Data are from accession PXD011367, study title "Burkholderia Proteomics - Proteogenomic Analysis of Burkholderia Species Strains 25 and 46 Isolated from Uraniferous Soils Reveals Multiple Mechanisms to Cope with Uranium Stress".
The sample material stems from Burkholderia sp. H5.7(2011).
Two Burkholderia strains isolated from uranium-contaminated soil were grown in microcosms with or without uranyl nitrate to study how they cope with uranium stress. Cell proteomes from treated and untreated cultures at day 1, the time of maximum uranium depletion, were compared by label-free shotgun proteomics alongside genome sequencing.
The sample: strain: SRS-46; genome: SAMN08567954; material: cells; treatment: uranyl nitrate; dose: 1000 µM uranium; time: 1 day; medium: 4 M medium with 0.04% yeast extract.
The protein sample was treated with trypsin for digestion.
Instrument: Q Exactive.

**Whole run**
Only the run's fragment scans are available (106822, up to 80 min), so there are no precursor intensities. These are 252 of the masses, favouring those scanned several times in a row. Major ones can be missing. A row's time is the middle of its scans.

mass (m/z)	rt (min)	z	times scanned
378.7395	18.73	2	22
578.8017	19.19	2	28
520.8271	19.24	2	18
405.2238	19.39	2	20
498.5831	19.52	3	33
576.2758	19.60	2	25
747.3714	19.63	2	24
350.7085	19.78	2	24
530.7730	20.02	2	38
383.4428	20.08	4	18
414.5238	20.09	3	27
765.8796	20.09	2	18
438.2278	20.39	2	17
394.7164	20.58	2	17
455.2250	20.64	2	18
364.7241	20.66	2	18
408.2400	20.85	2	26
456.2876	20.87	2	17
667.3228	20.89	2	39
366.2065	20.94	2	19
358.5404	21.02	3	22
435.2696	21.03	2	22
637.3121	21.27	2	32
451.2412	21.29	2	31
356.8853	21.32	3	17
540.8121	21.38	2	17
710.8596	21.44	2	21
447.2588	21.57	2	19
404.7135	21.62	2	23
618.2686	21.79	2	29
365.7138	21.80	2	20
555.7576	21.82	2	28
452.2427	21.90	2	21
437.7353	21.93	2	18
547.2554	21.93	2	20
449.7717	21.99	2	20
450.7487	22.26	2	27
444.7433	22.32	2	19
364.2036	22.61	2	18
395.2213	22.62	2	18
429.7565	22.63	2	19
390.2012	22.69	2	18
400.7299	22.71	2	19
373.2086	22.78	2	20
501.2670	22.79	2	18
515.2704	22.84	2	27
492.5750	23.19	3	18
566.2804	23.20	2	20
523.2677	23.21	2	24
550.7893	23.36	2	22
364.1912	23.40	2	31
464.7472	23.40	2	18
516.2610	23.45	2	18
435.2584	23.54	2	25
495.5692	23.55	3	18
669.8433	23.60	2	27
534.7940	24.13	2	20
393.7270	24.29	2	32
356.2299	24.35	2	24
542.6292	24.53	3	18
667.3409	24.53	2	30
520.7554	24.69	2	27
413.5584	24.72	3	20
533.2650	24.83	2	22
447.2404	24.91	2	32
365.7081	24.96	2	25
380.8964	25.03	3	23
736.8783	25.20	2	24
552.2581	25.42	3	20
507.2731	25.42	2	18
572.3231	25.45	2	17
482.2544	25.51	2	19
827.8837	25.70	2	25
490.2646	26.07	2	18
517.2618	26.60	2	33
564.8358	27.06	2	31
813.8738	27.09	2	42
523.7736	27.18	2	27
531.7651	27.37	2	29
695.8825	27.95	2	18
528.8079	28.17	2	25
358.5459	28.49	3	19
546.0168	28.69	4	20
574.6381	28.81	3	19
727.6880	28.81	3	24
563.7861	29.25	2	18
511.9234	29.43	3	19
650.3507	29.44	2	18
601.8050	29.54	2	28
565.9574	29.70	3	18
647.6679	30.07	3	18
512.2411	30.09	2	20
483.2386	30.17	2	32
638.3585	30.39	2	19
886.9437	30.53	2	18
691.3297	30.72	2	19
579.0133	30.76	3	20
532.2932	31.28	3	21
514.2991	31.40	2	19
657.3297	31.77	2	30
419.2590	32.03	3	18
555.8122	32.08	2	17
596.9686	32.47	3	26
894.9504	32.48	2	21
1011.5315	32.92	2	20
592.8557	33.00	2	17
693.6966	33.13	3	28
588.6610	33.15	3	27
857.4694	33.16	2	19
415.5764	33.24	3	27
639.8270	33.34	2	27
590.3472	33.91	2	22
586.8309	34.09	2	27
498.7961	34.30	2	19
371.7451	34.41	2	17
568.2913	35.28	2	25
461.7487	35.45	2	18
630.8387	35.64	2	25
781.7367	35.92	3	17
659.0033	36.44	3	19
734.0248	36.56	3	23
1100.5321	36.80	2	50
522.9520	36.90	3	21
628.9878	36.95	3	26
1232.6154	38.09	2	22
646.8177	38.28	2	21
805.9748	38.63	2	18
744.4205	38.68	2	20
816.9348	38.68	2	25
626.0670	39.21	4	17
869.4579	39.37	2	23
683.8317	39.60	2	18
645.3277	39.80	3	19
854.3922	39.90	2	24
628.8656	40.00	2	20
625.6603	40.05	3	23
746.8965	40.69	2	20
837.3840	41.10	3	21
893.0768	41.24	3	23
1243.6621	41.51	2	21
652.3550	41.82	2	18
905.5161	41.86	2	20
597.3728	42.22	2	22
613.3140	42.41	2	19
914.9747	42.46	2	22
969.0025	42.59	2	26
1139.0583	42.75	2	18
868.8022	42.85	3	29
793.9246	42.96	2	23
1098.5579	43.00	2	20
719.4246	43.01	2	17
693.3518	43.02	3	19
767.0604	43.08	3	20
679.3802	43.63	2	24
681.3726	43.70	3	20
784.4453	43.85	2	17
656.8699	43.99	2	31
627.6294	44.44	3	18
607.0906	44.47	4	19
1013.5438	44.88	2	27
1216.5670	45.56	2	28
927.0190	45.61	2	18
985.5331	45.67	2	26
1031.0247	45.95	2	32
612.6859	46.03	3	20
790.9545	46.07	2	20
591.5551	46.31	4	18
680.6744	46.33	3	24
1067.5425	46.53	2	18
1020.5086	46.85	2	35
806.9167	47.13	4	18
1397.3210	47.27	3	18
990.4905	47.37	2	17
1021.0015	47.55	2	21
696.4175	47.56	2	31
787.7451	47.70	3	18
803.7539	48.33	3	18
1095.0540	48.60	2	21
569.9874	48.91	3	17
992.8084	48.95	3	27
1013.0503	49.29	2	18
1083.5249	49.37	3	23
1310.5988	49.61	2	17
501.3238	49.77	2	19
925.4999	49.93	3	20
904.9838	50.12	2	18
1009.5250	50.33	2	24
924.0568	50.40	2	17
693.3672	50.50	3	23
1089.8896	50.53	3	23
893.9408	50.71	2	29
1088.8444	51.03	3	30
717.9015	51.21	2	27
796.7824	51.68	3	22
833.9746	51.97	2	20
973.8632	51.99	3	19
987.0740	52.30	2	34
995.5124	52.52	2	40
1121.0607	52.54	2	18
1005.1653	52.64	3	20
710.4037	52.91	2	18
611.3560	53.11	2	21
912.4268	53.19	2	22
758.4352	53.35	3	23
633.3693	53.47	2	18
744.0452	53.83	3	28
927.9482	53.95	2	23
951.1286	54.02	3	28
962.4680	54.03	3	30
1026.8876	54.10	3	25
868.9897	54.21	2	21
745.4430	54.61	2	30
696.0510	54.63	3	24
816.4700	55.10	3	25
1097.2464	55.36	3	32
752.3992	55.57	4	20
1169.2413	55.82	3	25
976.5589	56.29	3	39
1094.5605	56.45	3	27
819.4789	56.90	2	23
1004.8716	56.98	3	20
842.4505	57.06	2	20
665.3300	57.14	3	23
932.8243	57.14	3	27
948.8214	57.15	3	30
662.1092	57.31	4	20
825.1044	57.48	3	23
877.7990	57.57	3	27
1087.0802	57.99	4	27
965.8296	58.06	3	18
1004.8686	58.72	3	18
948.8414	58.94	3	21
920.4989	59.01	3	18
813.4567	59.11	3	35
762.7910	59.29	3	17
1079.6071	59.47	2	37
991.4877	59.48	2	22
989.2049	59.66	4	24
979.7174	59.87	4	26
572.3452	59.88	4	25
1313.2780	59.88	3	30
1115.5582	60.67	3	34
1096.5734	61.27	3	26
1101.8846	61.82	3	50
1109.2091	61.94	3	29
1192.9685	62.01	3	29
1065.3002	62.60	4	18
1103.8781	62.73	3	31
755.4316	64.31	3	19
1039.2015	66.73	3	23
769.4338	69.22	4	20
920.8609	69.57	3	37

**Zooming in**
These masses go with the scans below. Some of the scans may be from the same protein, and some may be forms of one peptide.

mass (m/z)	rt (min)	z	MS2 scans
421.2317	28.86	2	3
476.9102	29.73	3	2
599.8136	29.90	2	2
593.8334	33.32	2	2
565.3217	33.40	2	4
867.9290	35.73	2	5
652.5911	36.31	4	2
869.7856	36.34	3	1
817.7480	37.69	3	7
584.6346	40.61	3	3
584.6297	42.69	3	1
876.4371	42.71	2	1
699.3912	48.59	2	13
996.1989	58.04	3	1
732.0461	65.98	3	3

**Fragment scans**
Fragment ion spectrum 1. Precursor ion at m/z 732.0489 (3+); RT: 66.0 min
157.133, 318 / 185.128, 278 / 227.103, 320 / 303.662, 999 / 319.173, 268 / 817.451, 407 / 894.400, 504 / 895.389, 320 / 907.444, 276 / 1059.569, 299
Potential peptides: {"ALFKLESGVNLQNGAFADSGR": "uncertain, 60%"}
From: Porin (BGV66_11300, A0ABD6Q5T9, Burkholderia ubonensis), if the peptide is right
Identified fragments:
- y3, 319.173
- y9, 894.400
- b2, 185.128
- b10, 1059.569
- a2, 157.133

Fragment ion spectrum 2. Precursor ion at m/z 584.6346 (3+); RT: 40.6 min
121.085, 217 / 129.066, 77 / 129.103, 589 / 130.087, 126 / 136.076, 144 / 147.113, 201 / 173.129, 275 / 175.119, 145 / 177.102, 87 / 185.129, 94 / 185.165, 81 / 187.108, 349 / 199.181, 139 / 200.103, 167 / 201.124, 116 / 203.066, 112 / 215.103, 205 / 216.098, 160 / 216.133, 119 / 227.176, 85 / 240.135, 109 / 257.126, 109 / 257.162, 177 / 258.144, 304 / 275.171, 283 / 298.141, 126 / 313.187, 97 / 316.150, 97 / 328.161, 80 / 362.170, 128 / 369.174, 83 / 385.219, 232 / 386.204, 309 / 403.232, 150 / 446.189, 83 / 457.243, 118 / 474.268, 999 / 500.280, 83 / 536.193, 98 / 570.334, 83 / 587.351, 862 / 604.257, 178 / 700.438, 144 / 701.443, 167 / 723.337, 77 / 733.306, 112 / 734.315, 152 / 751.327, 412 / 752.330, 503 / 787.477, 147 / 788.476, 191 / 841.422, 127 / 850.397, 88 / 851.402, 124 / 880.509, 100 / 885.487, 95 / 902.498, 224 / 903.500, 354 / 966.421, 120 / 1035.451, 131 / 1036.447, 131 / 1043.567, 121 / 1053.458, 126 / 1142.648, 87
Potential peptides: {"SKDDTGFVDSLLAQQK": "secure, 99%"}
From: Porin (BGV66_11300, A0ABD6Q5T9, Burkholderia ubonensis)
Identified fragments:
- y1, 147.113
- y2, 275.171
- y3, 403.232
- y4, 474.268
- y5, 587.351
- y6, 700.438
- y7, 787.477
- y8, 902.498
- b2, 216.133
- b4, 446.189
- b6, 604.257
- b7, 751.327
- b8, 850.397
- y1-H2O, 129.103
- y1-NH3, 130.087
- y2-H2O, 257.162
- y2-NH3, 258.144
- y3-H2O, 385.219
- y3-NH3, 386.204
- y4-NH3, 457.243
- a7, 723.337
- int(SL-CO), 173.129
- int(LA), 185.129
- int(VD-CO), 187.108
- int(LL-CO), 199.181
- int(AQ), 200.103
- int(SL), 201.124
- int(DS), 203.066
- int(VD), 215.103
- int(LL), 227.176
- int(QQ), 257.126
- int(DSL-H2O), 298.141
- int(LAQ), 313.187
- int(DSL), 316.150
- int(AQQ), 328.161
- int(FVD), 362.170

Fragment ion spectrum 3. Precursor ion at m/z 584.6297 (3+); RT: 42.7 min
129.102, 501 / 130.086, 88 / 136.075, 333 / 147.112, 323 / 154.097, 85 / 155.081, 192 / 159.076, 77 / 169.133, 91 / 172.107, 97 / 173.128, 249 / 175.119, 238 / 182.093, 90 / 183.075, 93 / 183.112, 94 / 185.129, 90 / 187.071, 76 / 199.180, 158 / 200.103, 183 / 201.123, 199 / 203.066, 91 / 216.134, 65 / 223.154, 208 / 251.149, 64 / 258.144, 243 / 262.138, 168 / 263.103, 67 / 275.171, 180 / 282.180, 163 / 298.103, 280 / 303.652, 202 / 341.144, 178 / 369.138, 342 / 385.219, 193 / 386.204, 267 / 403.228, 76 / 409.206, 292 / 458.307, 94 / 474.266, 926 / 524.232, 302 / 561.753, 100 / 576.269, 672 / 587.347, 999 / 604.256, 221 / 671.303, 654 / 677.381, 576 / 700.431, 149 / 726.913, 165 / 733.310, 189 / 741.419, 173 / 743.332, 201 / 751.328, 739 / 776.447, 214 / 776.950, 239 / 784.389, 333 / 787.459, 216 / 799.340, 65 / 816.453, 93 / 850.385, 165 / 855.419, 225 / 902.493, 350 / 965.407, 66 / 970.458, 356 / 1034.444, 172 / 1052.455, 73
The same precursor as scan 2, but 2 min later. Shared peaks include scan 2's y1, y2, y3, y4, y5, y6, y7 and y8.
Potential peptides: {"SKDDTGFVDSLLAQQK": "secure, 99%"}
From: Porin (BGV66_11300, A0ABD6Q5T9, Burkholderia ubonensis)
Identified fragments:
- y1, 147.112
- y2, 275.171
- y3, 403.228
- y4, 474.266
- y5, 587.347
- y6, 700.431
- y7, 787.459
- y8, 902.493
- b2, 216.134
- b6, 604.256
- b7, 751.328
- b8, 850.385
- b9, 965.407
- b10, 1052.455
- y1-H2O, 129.102
- y1-NH3, 130.086
- y2-NH3, 258.144
- y3-H2O, 385.219
- y3-NH3, 386.204
- b7-H2O, 733.310
- b10-H2O, 1034.444

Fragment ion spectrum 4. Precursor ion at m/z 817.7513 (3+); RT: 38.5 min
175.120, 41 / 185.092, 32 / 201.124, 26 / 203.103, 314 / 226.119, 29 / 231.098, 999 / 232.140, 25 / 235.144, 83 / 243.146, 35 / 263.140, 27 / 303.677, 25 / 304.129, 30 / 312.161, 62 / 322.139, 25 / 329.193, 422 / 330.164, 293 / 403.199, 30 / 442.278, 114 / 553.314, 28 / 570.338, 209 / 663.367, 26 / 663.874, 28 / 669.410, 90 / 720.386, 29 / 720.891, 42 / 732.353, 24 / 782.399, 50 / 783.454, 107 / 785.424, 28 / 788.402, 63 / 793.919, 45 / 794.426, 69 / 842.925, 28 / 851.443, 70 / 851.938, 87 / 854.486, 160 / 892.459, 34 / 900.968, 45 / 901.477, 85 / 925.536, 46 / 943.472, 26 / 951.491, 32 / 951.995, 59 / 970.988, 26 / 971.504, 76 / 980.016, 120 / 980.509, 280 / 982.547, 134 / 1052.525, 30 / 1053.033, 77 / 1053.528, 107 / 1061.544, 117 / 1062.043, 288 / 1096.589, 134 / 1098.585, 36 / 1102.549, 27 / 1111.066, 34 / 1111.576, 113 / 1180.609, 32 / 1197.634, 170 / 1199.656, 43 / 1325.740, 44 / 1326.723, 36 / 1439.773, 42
Potential peptides: {"TEVYGTVDFNKTNGAANVQLPGR": "secure, 99%"}
From: Porin (BGV66_11300, A0ABD6Q5T9, Burkholderia ubonensis)
Identified fragments:
- y1, 175.120
- y2, 232.140
- y3, 329.193
- y4, 442.278
- y5, 570.338
- y6, 669.410
- y7, 783.454
- y8, 854.486
- y9, 925.536
- y10, 982.547
- y11, 1096.589
- y12, 1197.634
- y13, 1325.740
- y13^2, 663.367
- y14, 1439.773
- y14^2, 720.386
- y15^2, 793.919
- y16^2, 851.443
- y17^2, 900.968
- y18^2, 951.491
- y19^2, 980.016
- y20^2, 1061.544
- y21^2, 1111.066
- b2, 231.098
- b3, 330.164
- b20^2, 1062.043
- y5-NH3, 553.314
- y12-NH3, 1180.609
- y15-NH3^2, 785.424
- y16-NH3^2, 842.925
- y17-NH3^2, 892.459
- y19-H2O^2, 970.988
- y19-NH3^2, 971.504
- y20-H2O^2, 1052.525
- y21-NH3^2, 1102.549
- b3-H2O, 312.161
- b7-H2O, 732.353
- b20-H2O^2, 1053.033
- b20-NH3^2, 1053.528
- a2, 203.103
- int(TV), 201.124
- int(VY-CO), 235.144
- int(NK), 243.146
- int(VY), 263.140
- int(YGT-H2O), 304.129
- int(YGT), 322.139
- y13^2+i, 663.874
- y14^2+i, 720.891
- y15^2+i, 794.426
- y16^2+i, 851.938
- y17^2+i, 901.477
- y18^2+i, 951.995

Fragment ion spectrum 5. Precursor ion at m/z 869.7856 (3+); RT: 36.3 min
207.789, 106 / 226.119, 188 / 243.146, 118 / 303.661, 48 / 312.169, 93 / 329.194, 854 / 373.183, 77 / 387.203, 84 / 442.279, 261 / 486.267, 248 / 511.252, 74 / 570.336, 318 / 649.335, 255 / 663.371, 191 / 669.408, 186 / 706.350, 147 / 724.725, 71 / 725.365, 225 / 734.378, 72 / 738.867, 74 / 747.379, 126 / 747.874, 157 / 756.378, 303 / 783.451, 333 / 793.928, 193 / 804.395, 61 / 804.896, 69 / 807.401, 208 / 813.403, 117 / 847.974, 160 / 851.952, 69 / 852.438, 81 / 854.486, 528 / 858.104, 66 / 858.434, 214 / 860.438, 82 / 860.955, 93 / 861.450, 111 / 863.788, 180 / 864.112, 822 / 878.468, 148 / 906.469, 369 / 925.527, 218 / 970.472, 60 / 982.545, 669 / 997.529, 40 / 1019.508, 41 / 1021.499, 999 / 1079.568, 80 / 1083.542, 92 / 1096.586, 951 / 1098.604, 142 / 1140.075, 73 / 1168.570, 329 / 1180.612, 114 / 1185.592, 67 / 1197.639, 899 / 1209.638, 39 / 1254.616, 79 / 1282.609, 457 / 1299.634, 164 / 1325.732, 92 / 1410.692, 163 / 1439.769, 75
Compared with scan 4, this peptide measures about 156.10 Da heavier. Recurring here: that scan's y9, y10, y11, y12, y13, y13^2, y14 and y15^2. Shifted by that mass, divided by the ion's charge: that scan's b2 to 387.203 (b3 here), b3 to 486.267 (b4 here), b20^2 to 1140.075 (b21^2 here).
Potential peptides: {"RTEVYGTVDFNKTNGAANVQLPGR": "secure, 99%"}
From: Porin (BGV66_11300, A0ABD6Q5T9, Burkholderia ubonensis)
Identified fragments:
- y3, 329.194
- y4, 442.279
- y5, 570.336
- y6, 669.408
- y7, 783.451
- y8, 854.486
- y9, 925.527
- y10, 982.545
- y11, 1096.586
- y12, 1197.639
- y13, 1325.732
- y13^2, 663.371
- y14, 1439.769
- y15^2, 793.928
- b3, 387.203
- b4, 486.267
- b5, 649.335
- b6, 706.350
- b7, 807.401
- b8, 906.469
- b9, 1021.499
- b9^2, 511.252
- b10, 1168.570
- b11, 1282.609
- b12, 1410.692
- b13^2, 756.378
- b14^2, 813.403
- b19^2, 1019.508
- b20^2, 1083.542
- b21^2, 1140.075
- y3-NH3, 312.169
- y11-NH3, 1079.568
- y12-NH3, 1180.612
- b13-H2O^2, 747.379
- b13-NH3^2, 747.874
- b14-H2O^2, 804.395
- b14-NH3^2, 804.896
- a11, 1254.616
- p-H2O^3, 863.788
- p-NH3^3, 864.112
- int(NK), 243.146

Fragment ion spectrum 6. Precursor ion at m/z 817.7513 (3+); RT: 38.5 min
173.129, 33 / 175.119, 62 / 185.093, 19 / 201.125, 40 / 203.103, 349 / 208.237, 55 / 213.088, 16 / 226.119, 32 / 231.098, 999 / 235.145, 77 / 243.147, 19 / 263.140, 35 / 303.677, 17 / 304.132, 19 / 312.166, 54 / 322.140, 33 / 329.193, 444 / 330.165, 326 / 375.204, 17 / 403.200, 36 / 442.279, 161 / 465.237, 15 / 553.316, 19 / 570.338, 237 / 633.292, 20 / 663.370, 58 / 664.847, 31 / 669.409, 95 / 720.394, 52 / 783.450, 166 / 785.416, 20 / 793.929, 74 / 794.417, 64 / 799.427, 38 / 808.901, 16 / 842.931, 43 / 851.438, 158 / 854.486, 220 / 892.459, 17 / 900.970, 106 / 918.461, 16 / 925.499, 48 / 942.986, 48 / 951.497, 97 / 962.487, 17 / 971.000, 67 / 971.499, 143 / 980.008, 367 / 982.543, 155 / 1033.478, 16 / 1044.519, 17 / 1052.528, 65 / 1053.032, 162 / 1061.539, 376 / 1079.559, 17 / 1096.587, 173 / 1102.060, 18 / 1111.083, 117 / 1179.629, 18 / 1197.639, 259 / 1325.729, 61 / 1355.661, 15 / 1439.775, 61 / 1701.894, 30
Same precursor as scan 4 and at about the same time. Shared peaks include scan 4's y14^2, y15^2, y16^2, y17^2, y18^2, y19^2, y20^2 and y21^2.
Potential peptides: {"TEVYGTVDFNKTNGAANVQLPGR": "secure, 99%"}
From: Porin (BGV66_11300, A0ABD6Q5T9, Burkholderia ubonensis)
Identified fragments:
- y1, 175.119
- y3, 329.193
- y4, 442.279
- y5, 570.338
- y6, 669.409
- y7, 783.450
- y8, 854.486
- y10, 982.543
- y11, 1096.587
- y12, 1197.639
- y13, 1325.729
- y13^2, 663.370
- y14, 1439.775
- y14^2, 720.394
- y15^2, 793.929
- y16^2, 851.438
- y17^2, 900.970
- y18^2, 951.497
- y19^2, 980.008
- y20^2, 1061.539
- y21^2, 1111.083
- b2, 231.098
- b3, 330.165
- b12, 1355.661
- y3-NH3, 312.166
- y5-NH3, 553.316
- y11-NH3, 1079.559
- y12-H2O, 1179.629
- y15-NH3^2, 785.416
- y16-NH3^2, 842.931
- y17-NH3^2, 892.459
- y18-NH3^2, 942.986
- y19-H2O^2, 971.000
- y19-NH3^2, 971.499
- y20-H2O^2, 1052.528
- y21-H2O^2, 1102.060
- b2-H2O, 213.088
- b6-H2O, 633.292
- b20-H2O^2, 1053.032
- a2, 203.103
- int(TV-CO), 173.129
- int(TV), 201.125
- int(VY-CO), 235.145
- int(NK), 243.147
- int(VY), 263.140
- int(YGT-H2O), 304.132
- int(YGT), 322.140

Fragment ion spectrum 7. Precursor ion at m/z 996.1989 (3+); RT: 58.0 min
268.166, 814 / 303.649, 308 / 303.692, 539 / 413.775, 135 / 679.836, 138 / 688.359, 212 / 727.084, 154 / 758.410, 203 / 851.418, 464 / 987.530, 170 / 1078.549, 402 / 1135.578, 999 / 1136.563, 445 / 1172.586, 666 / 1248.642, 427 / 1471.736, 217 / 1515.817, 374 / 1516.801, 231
Potential peptides: {"PLTVGNYLENAWLPVALGGGLYADNQIK": "probable, 90%"}
From: Porin (BGV66_11300, A0ABD6Q5T9, Burkholderia ubonensis)
Identified fragments:
- y6, 688.359
- y7, 851.418
- y10, 1078.549
- y11, 1135.578
- y12, 1248.642
- y15, 1515.817
- y15^2, 758.410
- b9, 987.530
- b11, 1172.586
- b13, 1471.736
- int(PVA), 268.166

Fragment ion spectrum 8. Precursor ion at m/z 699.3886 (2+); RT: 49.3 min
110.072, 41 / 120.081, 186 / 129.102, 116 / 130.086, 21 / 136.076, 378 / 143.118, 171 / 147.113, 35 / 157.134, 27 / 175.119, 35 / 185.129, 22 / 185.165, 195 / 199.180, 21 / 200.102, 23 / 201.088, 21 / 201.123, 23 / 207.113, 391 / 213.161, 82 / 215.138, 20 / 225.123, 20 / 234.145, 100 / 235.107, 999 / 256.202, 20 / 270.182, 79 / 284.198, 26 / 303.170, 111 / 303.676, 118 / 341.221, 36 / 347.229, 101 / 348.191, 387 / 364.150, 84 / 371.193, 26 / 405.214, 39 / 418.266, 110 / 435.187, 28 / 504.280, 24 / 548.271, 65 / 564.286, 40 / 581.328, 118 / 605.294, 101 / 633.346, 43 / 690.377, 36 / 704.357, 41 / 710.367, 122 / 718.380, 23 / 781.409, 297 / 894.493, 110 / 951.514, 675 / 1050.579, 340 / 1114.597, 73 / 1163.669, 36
Potential peptides: {"YAIVGIAEYALSK": "secure, 99%"}
From: Porin (BGV66_11300, A0ABD6Q5T9, Burkholderia ubonensis)
Identified fragments:
- y1, 147.113
- y2, 234.145
- y3, 347.229
- y4, 418.266
- y5, 581.328
- y6, 710.367
- y7, 781.409
- y8, 894.493
- y9, 951.514
- y10, 1050.579
- y11, 1163.669
- b2, 235.107
- b3, 348.191
- b5, 504.280
- y1-H2O, 129.102
- y1-NH3, 130.086
- a2, 207.113
- p-H2O^2, 690.377
- int(AI-CO), 157.134
- int(AI), 185.129
- int(IV-CO), 185.165
- int(AE), 201.088
- int(LS), 201.123
- int(IV), 213.161
- int(IVG), 270.182
- int(AIV), 284.198
- int(AIVG), 341.221
- int(AEY), 364.150
- int(GIAE), 371.193
- int(AEYA), 435.187
- Y immonium, 136.076

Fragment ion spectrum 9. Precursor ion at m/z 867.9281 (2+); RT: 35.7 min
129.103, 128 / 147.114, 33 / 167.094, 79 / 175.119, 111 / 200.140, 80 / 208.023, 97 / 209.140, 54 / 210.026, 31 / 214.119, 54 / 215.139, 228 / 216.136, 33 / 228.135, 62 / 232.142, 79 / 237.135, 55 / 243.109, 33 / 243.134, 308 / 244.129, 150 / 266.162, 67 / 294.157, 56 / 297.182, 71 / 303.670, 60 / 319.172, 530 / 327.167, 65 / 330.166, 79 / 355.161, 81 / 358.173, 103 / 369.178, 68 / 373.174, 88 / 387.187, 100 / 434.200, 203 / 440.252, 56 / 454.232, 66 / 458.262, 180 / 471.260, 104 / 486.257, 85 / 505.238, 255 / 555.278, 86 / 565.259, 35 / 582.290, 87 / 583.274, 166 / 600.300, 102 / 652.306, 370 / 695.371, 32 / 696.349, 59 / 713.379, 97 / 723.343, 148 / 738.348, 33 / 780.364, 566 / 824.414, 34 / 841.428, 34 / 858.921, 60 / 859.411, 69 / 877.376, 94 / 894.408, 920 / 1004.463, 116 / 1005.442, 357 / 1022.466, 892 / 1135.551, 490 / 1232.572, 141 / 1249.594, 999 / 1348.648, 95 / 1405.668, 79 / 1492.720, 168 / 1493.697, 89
Potential peptides: {"LESGVNLQNGAFADSGR": "secure, 99%"}
From: Porin (BGV66_11300, A0ABD6Q5T9, Burkholderia ubonensis)
Identified fragments:
- y1, 175.119
- y2, 232.142
- y3, 319.172
- y4, 434.200
- y5, 505.238
- y6, 652.306
- y7, 723.343
- y8, 780.364
- y9, 894.408
- y10, 1022.466
- y11, 1135.551
- y12, 1249.594
- y15, 1492.720
- b2, 243.134
- b3, 330.166
- b4, 387.187
- b5, 486.257
- b6, 600.300
- b7, 713.379
- y9-NH3, 877.376
- y10-H2O, 1004.463
- y10-NH3, 1005.442
- y12-NH3, 1232.572
- y15-NH3^2, 738.348
- b4-H2O, 369.178
- b6-H2O, 582.290
- b6-NH3, 583.274
- b7-H2O, 695.371
- b8-NH3, 824.414
- a2, 215.139
- a5, 458.262
- p-H2O^2, 858.921
- p-NH3^2, 859.411
- int(NL-CO), 200.140
- int(VN), 214.119
- int(NL), 228.135
- int(QN), 243.109
- int(SGV), 244.129
- int(SGVN), 358.173
- int(ESGV), 373.174

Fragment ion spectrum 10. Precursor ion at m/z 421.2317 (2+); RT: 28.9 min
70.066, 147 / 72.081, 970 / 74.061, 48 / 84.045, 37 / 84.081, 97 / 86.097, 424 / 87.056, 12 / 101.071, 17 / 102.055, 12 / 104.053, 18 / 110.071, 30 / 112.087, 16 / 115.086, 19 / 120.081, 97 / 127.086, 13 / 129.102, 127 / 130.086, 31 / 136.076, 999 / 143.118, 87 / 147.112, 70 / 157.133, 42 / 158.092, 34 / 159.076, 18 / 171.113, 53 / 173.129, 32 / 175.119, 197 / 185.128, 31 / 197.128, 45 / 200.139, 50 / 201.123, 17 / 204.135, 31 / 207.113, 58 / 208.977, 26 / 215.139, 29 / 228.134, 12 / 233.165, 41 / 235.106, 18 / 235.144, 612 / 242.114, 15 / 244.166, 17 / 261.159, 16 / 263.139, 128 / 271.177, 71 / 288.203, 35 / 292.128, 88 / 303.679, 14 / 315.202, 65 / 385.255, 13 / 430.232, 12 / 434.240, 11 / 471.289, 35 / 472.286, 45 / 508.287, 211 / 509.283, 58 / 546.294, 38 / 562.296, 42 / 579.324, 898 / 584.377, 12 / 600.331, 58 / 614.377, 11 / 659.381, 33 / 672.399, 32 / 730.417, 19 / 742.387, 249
Potential peptides: {"VYAGYLR": "secure, 98%"}
From: Porin (BGV66_11300, A0ABD6Q5T9, Burkholderia ubonensis)
Identified fragments:
- y1, 175.119
- y2, 288.203
- y4, 508.287
- y5, 579.324
- y6, 742.387
- b2, 263.139
- y1-NH3, 158.092
- y2-NH3, 271.177
- y3-NH3, 434.240
- y5-NH3, 562.296
- a2, 235.144
- int(YA-CO), 207.113
- int(YA), 235.106
- int(YAG), 292.128
- V immonium, 72.081
- L/I immonium, 86.097
- R-NH3 immonium, 112.087
- Y immonium, 136.076

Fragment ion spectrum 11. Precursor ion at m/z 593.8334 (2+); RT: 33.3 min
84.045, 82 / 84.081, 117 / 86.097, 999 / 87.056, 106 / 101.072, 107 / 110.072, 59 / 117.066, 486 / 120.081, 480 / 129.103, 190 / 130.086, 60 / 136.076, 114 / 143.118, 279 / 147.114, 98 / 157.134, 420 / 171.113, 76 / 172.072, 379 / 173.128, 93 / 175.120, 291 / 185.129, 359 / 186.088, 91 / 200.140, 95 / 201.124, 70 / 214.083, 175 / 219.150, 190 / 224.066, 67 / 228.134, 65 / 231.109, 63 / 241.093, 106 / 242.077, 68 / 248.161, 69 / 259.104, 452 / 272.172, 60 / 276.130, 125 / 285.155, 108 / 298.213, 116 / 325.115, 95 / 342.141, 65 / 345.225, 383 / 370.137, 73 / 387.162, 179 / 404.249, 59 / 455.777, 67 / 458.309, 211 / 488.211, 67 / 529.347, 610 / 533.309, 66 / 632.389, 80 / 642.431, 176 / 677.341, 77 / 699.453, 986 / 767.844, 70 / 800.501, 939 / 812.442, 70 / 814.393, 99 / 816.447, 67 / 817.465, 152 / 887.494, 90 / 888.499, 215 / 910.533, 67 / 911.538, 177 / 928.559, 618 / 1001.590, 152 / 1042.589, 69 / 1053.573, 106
Potential peptides: {"[Carbamidomethyl]-SNQTGIAIGLR": "uncertain, 60%"}
From: Porin (BGV66_11300, A0ABD6Q5T9, Burkholderia ubonensis), if the peptide is right
Identified fragments:
- y1, 175.120
- y3, 345.225
- y4, 458.309
- y5, 529.347
- y6, 642.431
- y7, 699.453
- y8, 800.501
- y9, 928.559
- b2, 259.104
- b3, 387.162
- b4, 488.211
- y9-NH3, 911.538
- y9-H2O^2, 455.777
- b2-H2O, 241.093
- b2-NH3, 242.077
- b3-NH3, 370.137
- a1, 117.066
- a2, 231.109
- int(GI-CO), 143.118
- int(IA-CO), 157.134
- int(GI), 171.113
- int(IA), 185.129
- int(IAI), 298.213
- Q-NH3 immonium, 84.045
- L/I immonium, 86.097
- N immonium, 87.056
- Q immonium, 101.072

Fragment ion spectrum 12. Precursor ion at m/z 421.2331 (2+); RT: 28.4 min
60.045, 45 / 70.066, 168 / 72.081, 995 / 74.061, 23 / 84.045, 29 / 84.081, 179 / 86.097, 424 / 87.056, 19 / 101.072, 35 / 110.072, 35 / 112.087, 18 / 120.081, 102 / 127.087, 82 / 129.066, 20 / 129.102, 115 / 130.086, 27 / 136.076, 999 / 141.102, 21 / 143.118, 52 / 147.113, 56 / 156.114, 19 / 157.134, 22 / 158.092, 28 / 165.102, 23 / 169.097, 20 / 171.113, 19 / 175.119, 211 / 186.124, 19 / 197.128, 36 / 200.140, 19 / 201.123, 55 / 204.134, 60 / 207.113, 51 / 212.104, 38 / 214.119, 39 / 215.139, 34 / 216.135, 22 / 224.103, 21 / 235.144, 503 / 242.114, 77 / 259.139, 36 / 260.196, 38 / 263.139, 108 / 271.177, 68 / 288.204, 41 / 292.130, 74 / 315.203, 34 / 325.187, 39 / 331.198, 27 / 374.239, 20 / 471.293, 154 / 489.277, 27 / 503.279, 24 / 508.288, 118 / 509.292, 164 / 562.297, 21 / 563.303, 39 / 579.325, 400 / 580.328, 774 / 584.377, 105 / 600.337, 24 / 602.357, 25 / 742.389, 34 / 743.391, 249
The same precursor as scan 10 and at about the same time. Recurring here: that scan's b2, y1, y2, y4, y5 and y6.
Potential peptides: {"VYAGYLR": "secure, 98%"}
From: Porin (BGV66_11300, A0ABD6Q5T9, Burkholderia ubonensis)
Identified fragments:
- y1, 175.119
- y2, 288.204
- y4, 508.288
- y5, 579.325
- y6, 742.389
- b2, 263.139
- y1-NH3, 158.092
- y2-NH3, 271.177
- y5-NH3, 562.297
- a2, 235.144
- int(AG-CO), 101.072
- int(AG), 129.066
- int(YAG), 292.130
- V immonium, 72.081
- L/I immonium, 86.097
- R-NH3 immonium, 112.087
- Y immonium, 136.076

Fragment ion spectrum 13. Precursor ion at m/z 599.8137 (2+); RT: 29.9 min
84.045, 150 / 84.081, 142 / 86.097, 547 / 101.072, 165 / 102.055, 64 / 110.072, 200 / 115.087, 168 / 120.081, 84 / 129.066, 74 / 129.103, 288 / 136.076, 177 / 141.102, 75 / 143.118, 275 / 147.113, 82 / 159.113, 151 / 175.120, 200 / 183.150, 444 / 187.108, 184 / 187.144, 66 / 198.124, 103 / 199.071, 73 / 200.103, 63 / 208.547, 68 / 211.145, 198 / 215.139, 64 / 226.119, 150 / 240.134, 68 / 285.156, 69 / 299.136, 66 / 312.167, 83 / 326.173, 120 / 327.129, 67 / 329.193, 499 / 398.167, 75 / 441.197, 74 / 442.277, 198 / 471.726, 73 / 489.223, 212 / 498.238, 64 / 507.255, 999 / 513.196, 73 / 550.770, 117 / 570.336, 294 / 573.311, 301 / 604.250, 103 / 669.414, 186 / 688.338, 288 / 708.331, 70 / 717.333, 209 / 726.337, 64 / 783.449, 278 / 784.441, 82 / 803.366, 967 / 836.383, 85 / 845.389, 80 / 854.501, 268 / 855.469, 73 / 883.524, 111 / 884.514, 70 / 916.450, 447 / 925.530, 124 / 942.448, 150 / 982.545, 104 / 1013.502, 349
Potential peptides: {"TNGAANVELPGR": "probable, 90%"}
From: Porin (BGV66_11300, A0ABD6Q5T9, Burkholderia ubonensis) (or a close relative)
Identified fragments:
- y1, 175.120
- y3, 329.193
- y4, 442.277
- y8, 855.469
- y3-NH3, 312.167
- b2-NH3, 199.071
- b4-NH3, 327.129
- b5-NH3, 398.167
- E-H2O immonium, 84.045
- L/I immonium, 86.097
- E immonium, 102.055

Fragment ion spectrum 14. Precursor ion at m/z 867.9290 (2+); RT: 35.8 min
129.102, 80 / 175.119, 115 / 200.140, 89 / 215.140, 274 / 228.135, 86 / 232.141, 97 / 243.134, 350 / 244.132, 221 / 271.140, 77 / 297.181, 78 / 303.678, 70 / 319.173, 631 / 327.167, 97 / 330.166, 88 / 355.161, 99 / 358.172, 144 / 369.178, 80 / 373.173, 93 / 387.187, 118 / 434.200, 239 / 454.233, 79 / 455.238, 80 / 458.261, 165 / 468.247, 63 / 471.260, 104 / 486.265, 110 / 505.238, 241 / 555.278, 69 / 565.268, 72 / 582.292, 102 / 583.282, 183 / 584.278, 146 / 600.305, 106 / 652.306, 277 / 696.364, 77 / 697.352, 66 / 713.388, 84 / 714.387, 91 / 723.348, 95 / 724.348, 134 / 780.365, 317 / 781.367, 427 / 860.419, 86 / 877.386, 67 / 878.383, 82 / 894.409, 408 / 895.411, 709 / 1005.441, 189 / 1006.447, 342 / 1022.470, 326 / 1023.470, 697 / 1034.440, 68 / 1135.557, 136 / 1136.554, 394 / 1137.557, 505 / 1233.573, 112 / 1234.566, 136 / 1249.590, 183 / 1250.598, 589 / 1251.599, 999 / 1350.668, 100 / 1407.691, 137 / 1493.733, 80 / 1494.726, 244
Same precursor as scan 9 and at about the same time. The peaks in common include that scan's y5, y6, y7, y8, y9, y10, y11 and y12.
Potential peptides: {"LESGVNLQNGAFADSGR": "secure, 99%"}
From: Porin (BGV66_11300, A0ABD6Q5T9, Burkholderia ubonensis)
Identified fragments:
- y1, 175.119
- y2, 232.141
- y3, 319.173
- y4, 434.200
- y5, 505.238
- y6, 652.306
- y7, 723.348
- y8, 780.365
- y9, 894.409
- y10, 1022.470
- y11, 1135.557
- y12, 1249.590
- b2, 243.134
- b3, 330.166
- b4, 387.187
- b6, 600.305
- b7, 713.388
- y9-NH3, 877.386
- y10-NH3, 1005.441
- b4-H2O, 369.178
- b5-H2O, 468.247
- b6-H2O, 582.292
- b6-NH3, 583.282
- b7-NH3, 696.364
- a2, 215.140
- int(GVN), 271.140
- int(SGVN), 358.172
- int(ESGV), 373.173

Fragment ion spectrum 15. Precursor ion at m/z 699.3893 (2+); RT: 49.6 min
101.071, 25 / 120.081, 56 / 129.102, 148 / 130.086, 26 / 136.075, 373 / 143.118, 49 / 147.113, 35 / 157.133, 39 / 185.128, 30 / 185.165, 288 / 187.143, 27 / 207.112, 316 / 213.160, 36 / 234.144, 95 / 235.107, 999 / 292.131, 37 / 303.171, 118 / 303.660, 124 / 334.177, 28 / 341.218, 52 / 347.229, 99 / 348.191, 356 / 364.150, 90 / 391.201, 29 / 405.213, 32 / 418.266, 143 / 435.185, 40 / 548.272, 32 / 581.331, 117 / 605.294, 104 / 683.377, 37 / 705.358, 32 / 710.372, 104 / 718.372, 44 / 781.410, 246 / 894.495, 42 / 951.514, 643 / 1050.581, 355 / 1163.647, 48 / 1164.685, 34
The same precursor as scan 8 and at about the same time. Shared peaks include scan 8's y3, y4, y5, y6, y7, y8, y9 and y10.
Potential peptides: {"YAIVGIAEYALSK": "secure, 99%"}
From: Porin (BGV66_11300, A0ABD6Q5T9, Burkholderia ubonensis)
Identified fragments:
- y1, 147.113
- y2, 234.144
- y3, 347.229
- y4, 418.266
- y5, 581.331
- y6, 710.372
- y7, 781.410
- y8, 894.495
- y9, 951.514
- y10, 1050.581
- b2, 235.107
- b3, 348.191
- y1-H2O, 129.102
- y1-NH3, 130.086
- a2, 207.112
- int(AI-CO), 157.133
- int(AI), 185.128
- int(IV-CO), 185.165
- int(IV), 213.160
- int(AIVG), 341.218
- int(AEY), 364.150
- int(AEYA), 435.185
- Y immonium, 136.075

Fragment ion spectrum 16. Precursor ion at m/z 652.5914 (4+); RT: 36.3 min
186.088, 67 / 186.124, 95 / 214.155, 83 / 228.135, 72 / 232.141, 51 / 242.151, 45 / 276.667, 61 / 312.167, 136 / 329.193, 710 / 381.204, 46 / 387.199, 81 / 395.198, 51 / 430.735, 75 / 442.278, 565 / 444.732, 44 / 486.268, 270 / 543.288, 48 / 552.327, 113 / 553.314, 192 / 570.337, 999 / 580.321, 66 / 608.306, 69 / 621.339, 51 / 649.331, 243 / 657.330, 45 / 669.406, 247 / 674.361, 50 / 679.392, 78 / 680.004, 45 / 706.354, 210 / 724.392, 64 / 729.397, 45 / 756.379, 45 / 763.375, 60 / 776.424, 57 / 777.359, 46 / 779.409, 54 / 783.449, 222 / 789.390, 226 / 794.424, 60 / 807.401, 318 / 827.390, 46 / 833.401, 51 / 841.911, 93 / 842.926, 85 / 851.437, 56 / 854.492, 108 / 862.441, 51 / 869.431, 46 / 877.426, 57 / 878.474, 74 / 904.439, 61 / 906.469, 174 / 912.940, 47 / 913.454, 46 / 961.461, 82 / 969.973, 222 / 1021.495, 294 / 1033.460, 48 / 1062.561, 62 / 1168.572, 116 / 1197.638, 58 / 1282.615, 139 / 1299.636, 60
The same neutral mass as scan 5, at another charge and at about the same time. The peaks in common include scan 5's b13^2, y3, y4, y5, y6, y7, y8 and y12.
Potential peptides: {"RTEVYGTVDFNKTNGAANVQLPGR": "secure, 99%"}
From: Porin (BGV66_11300, A0ABD6Q5T9, Burkholderia ubonensis)
Identified fragments:
- y2, 232.141
- y3, 329.193
- y4, 442.278
- y5, 570.337
- y6, 669.406
- y7, 783.449
- y8, 854.492
- y12, 1197.638
- y16^2, 851.437
- b3, 387.199
- b4, 486.268
- b5, 649.331
- b6, 706.354
- b7, 807.401
- b8, 906.469
- b9, 1021.495
- b10, 1168.572
- b11, 1282.615
- b13^2, 756.379
- b15^2, 841.911
- b16^2, 877.426
- b17^2, 912.940
- b18^2, 969.973
- b19^3, 680.004
- y3-NH3, 312.167
- y5-NH3, 553.314
- y16-NH3^2, 842.926
- b7-H2O, 789.390
- b7-H2O^2, 395.198
- b8-H2O^2, 444.732
- b15-NH3^2, 833.401
- b17-NH3^2, 904.439
- b18-NH3^2, 961.461
- a5, 621.339
- a7, 779.409
- a8, 878.474
- int(AN), 186.088
- int(QL-CO), 214.155
- int(VQ), 228.135
- int(QL), 242.151

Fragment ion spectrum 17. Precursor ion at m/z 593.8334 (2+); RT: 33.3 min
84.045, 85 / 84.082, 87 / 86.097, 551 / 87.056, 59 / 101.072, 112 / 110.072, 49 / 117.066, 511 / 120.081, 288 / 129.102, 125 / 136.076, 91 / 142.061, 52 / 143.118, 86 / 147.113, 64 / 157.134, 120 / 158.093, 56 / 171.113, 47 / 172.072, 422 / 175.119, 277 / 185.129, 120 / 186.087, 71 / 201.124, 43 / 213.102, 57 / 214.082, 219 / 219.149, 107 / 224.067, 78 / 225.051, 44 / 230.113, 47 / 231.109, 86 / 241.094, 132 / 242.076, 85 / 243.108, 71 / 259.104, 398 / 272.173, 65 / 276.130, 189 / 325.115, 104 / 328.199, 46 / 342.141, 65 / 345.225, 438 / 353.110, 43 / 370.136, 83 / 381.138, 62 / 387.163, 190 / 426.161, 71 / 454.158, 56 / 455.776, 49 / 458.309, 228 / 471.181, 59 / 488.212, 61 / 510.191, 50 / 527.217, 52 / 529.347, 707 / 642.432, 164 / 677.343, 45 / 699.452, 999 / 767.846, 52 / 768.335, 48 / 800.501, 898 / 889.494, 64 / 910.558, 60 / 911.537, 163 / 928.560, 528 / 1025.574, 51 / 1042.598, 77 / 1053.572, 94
Potential peptides: {"[Carbamidomethyl]-SNQTGIAIGLR": "probable, 85%"}
From: Porin (BGV66_11300, A0ABD6Q5T9, Burkholderia ubonensis)
Identified fragments:
- y1, 175.119
- y3, 345.225
- y4, 458.309
- y5, 529.347
- y6, 642.432
- y7, 699.452
- y8, 800.501
- y9, 928.560
- y10, 1042.598
- b2, 259.104
- b3, 387.163
- b4, 488.212
- y1-NH3, 158.093
- y3-NH3, 328.199
- y9-NH3, 911.537
- y9-H2O^2, 455.776
- y10-NH3, 1025.574
- b2-H2O, 241.094
- b2-NH3, 242.076
- b3-NH3, 370.136
- b4-NH3, 471.181
- b5-H2O, 527.217
- a1, 117.066
- a2, 231.109
- int(GI-CO), 143.118
- int(IA-CO), 157.134
- int(GI), 171.113
- int(IA), 185.129
- int(QT), 230.113
- int(NQ), 243.108
- Q-NH3 immonium, 84.045
- L/I immonium, 86.097
- N immonium, 87.056
- Q immonium, 101.072

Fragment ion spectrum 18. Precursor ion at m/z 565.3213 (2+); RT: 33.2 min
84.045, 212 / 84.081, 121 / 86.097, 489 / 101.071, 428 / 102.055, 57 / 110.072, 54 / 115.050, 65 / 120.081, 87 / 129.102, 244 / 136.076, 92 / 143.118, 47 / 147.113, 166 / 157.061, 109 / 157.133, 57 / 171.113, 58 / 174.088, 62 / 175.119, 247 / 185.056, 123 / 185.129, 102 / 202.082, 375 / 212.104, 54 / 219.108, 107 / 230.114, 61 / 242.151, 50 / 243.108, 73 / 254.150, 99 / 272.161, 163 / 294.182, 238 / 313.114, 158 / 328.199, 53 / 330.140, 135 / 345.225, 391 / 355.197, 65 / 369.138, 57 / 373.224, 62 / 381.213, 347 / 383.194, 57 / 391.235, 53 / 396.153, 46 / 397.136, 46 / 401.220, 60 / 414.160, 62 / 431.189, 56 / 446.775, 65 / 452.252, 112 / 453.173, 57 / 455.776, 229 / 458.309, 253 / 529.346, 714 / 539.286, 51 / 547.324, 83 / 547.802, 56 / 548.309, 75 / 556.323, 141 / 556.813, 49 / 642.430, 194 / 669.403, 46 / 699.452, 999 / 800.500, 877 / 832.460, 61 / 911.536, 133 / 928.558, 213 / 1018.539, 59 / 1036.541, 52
Compared with scan 17, this peptide measures about 57.02 Da lighter. Shared peaks include that scan's y1, y3, y4, y5, y6, y7, y8 and y9. Moved by the same mass: scan 17's b2 to 202.082, b3 to 330.140, b4 to 431.189.
Potential peptides: {"SNQTGIAIGLR": "secure, 99%"}
From: Porin (BGV66_11300, A0ABD6Q5T9, Burkholderia ubonensis)
Identified fragments:
- y1, 175.119
- y3, 345.225
- y4, 458.309
- y5, 529.346
- y6, 642.430
- y7, 699.452
- y8, 800.500
- y9, 928.558
- b2, 202.082
- b3, 330.140
- b4, 431.189
- y3-NH3, 328.199
- y9-NH3, 911.536
- y9-H2O^2, 455.776
- b2-NH3, 185.056
- b3-NH3, 313.114
- b4-NH3, 414.160
- a2, 174.088
- int(GI-CO), 143.118
- int(IA-CO), 157.133
- int(GI), 171.113
- int(IA), 185.129
- int(QT-H2O), 212.104
- int(QT), 230.114
- int(GIA), 242.151
- int(NQ), 243.108
- int(TGI-H2O), 254.150
- int(TGI), 272.161
- Q-NH3 immonium, 84.045
- L/I immonium, 86.097
- Q immonium, 101.071

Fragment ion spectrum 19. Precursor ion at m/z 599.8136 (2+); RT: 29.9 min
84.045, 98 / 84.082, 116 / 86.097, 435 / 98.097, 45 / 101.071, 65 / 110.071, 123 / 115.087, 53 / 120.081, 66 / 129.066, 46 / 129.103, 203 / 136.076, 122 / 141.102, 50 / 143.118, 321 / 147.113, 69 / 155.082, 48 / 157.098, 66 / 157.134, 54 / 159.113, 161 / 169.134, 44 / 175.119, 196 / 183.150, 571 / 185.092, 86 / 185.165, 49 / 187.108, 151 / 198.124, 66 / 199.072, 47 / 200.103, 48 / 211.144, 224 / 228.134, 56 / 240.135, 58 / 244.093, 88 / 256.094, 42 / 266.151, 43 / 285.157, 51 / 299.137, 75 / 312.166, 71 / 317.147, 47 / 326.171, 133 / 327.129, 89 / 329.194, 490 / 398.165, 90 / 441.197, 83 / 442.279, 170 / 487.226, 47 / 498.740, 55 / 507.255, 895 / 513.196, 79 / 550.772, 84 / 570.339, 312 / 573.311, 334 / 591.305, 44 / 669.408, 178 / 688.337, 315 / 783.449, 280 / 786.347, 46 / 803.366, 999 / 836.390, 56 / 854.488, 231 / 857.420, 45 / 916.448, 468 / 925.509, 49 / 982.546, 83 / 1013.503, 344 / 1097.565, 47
The same precursor as scan 13 and at about the same time. Shared peaks include that scan's y1, y3 and y4.
Potential peptides: {"TNGAANVELPGR": "probable, 90%"}
From: Porin (BGV66_11300, A0ABD6Q5T9, Burkholderia ubonensis) (or a close relative)
Identified fragments:
- y1, 175.119
- y3, 329.194
- y4, 442.279
- y11, 1097.565
- y3-NH3, 312.166
- b2-NH3, 199.072
- b3-NH3, 256.094
- b4-NH3, 327.129
- b5-NH3, 398.165
- p-NH3^2, 591.305
- E-H2O immonium, 84.045
- L/I immonium, 86.097

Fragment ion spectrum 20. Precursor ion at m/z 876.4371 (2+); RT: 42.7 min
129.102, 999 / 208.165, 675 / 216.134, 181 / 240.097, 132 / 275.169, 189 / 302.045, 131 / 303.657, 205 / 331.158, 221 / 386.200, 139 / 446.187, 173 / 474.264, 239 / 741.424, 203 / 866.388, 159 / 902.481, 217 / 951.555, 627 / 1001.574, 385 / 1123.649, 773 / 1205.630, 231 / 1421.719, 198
The same neutral mass as scan 3, in a different charge state and at about the same time. Shared peaks include scan 3's b2, y2, y4 and y8.
Potential peptides: {"SKDDTGFVDSLLAQQK": "probable, 90%"}
From: Porin (BGV66_11300, A0ABD6Q5T9, Burkholderia ubonensis)
Identified fragments:
- y2, 275.169
- y4, 474.264
- y8, 902.481
- y9, 1001.574
- y11, 1205.630
- y13, 1421.719
- b2, 216.134
- b3, 331.158
- b4, 446.187
- y1-H2O, 129.102
- y3-NH3, 386.200

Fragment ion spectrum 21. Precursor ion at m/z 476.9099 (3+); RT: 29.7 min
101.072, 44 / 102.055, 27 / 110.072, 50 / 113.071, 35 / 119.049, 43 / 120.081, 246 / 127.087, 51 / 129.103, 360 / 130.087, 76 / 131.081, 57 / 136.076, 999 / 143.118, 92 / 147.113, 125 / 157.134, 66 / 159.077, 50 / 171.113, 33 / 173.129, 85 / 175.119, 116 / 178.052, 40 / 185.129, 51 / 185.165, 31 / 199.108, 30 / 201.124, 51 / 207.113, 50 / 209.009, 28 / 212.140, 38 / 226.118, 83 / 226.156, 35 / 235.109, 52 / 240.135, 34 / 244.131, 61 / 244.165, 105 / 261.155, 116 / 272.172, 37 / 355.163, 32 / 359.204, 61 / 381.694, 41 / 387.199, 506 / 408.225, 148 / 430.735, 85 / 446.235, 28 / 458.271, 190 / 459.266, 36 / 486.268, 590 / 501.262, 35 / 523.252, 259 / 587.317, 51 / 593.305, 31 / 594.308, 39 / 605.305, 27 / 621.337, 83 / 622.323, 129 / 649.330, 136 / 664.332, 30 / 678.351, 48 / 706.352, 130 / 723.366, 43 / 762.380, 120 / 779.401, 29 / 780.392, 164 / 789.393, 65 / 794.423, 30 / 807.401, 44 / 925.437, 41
Against scan 5, this peptide measures about 1178.63 Da lighter. Recurring here: scan 5's b3, b4, b5, b6 and b7.
Potential peptides: {"RTEVYGTVDFNK": "secure, 99%"}
From: Porin (BGV66_11300, A0ABD6Q5T9, Burkholderia ubonensis)
Identified fragments:
- y1, 147.113
- y2, 261.155
- y2^2, 131.081
- y3, 408.225
- y4, 523.252
- y5, 622.323
- y6, 723.366
- y7, 780.392
- b3, 387.199
- b4, 486.268
- b5, 649.330
- b6, 706.352
- b7, 807.401
- y1-H2O, 129.103
- y1-NH3, 130.087
- y2-NH3, 244.131
- y7-H2O, 762.380
- y7-H2O^2, 381.694
- y8-H2O, 925.437
- b7-H2O, 789.393
- a3, 359.204
- a4, 458.271
- a5, 621.337
- a7, 779.401
- int(GT), 159.077
- int(TV-CO), 173.129
- int(TV), 201.124
- E immonium, 102.055
- F immonium, 120.081
- Y immonium, 136.076

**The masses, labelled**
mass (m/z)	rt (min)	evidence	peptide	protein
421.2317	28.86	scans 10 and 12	VYAGYLR	Porin (A0ABD6Q5T9)
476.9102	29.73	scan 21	RTEVYGTVDFNK	Porin (A0ABD6Q5T9)
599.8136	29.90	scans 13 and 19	TNGAANVELPGR	Porin (A0ABD6Q5T9) (or a close relative)
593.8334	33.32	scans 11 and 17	[Carbamidomethyl]-SNQTGIAIGLR	Porin (A0ABD6Q5T9)
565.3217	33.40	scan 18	SNQTGIAIGLR	Porin (A0ABD6Q5T9)
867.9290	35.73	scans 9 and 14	LESGVNLQNGAFADSGR	Porin (A0ABD6Q5T9)
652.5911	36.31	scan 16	RTEVYGTVDFNKTNGAANVQLPGR	Porin (A0ABD6Q5T9)
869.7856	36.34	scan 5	RTEVYGTVDFNKTNGAANVQLPGR	Porin (A0ABD6Q5T9)
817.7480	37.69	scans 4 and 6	TEVYGTVDFNKTNGAANVQLPGR	Porin (A0ABD6Q5T9)
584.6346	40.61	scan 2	SKDDTGFVDSLLAQQK	Porin (A0ABD6Q5T9)
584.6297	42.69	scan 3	SKDDTGFVDSLLAQQK	Porin (A0ABD6Q5T9)
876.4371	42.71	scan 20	SKDDTGFVDSLLAQQK	Porin (A0ABD6Q5T9)
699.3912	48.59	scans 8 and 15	YAIVGIAEYALSK	Porin (A0ABD6Q5T9)
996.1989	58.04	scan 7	PLTVGNYLENAWLPVALGGGLYADNQIK	Porin (A0ABD6Q5T9)
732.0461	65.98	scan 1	ALFKLESGVNLQNGAFADSGR (uncertain)	Porin (A0ABD6Q5T9), if the peptide is right

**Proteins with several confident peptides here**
- Scans 2, 3, 4, 5, 6, 7, 8, 9, 10, 12, 13, 14, 15, 16, 17, 18, 19, 20 and 21: 10 peptides of Porin (BGV66_11300, A0ABD6Q5T9, Burkholderia ubonensis). These scans cover residues 83-99, 135-162, 248-270 and 323-370 of its 373 residues. 1 of the peptides could also come from a close relative. Scans 1 and 11 may belong here too.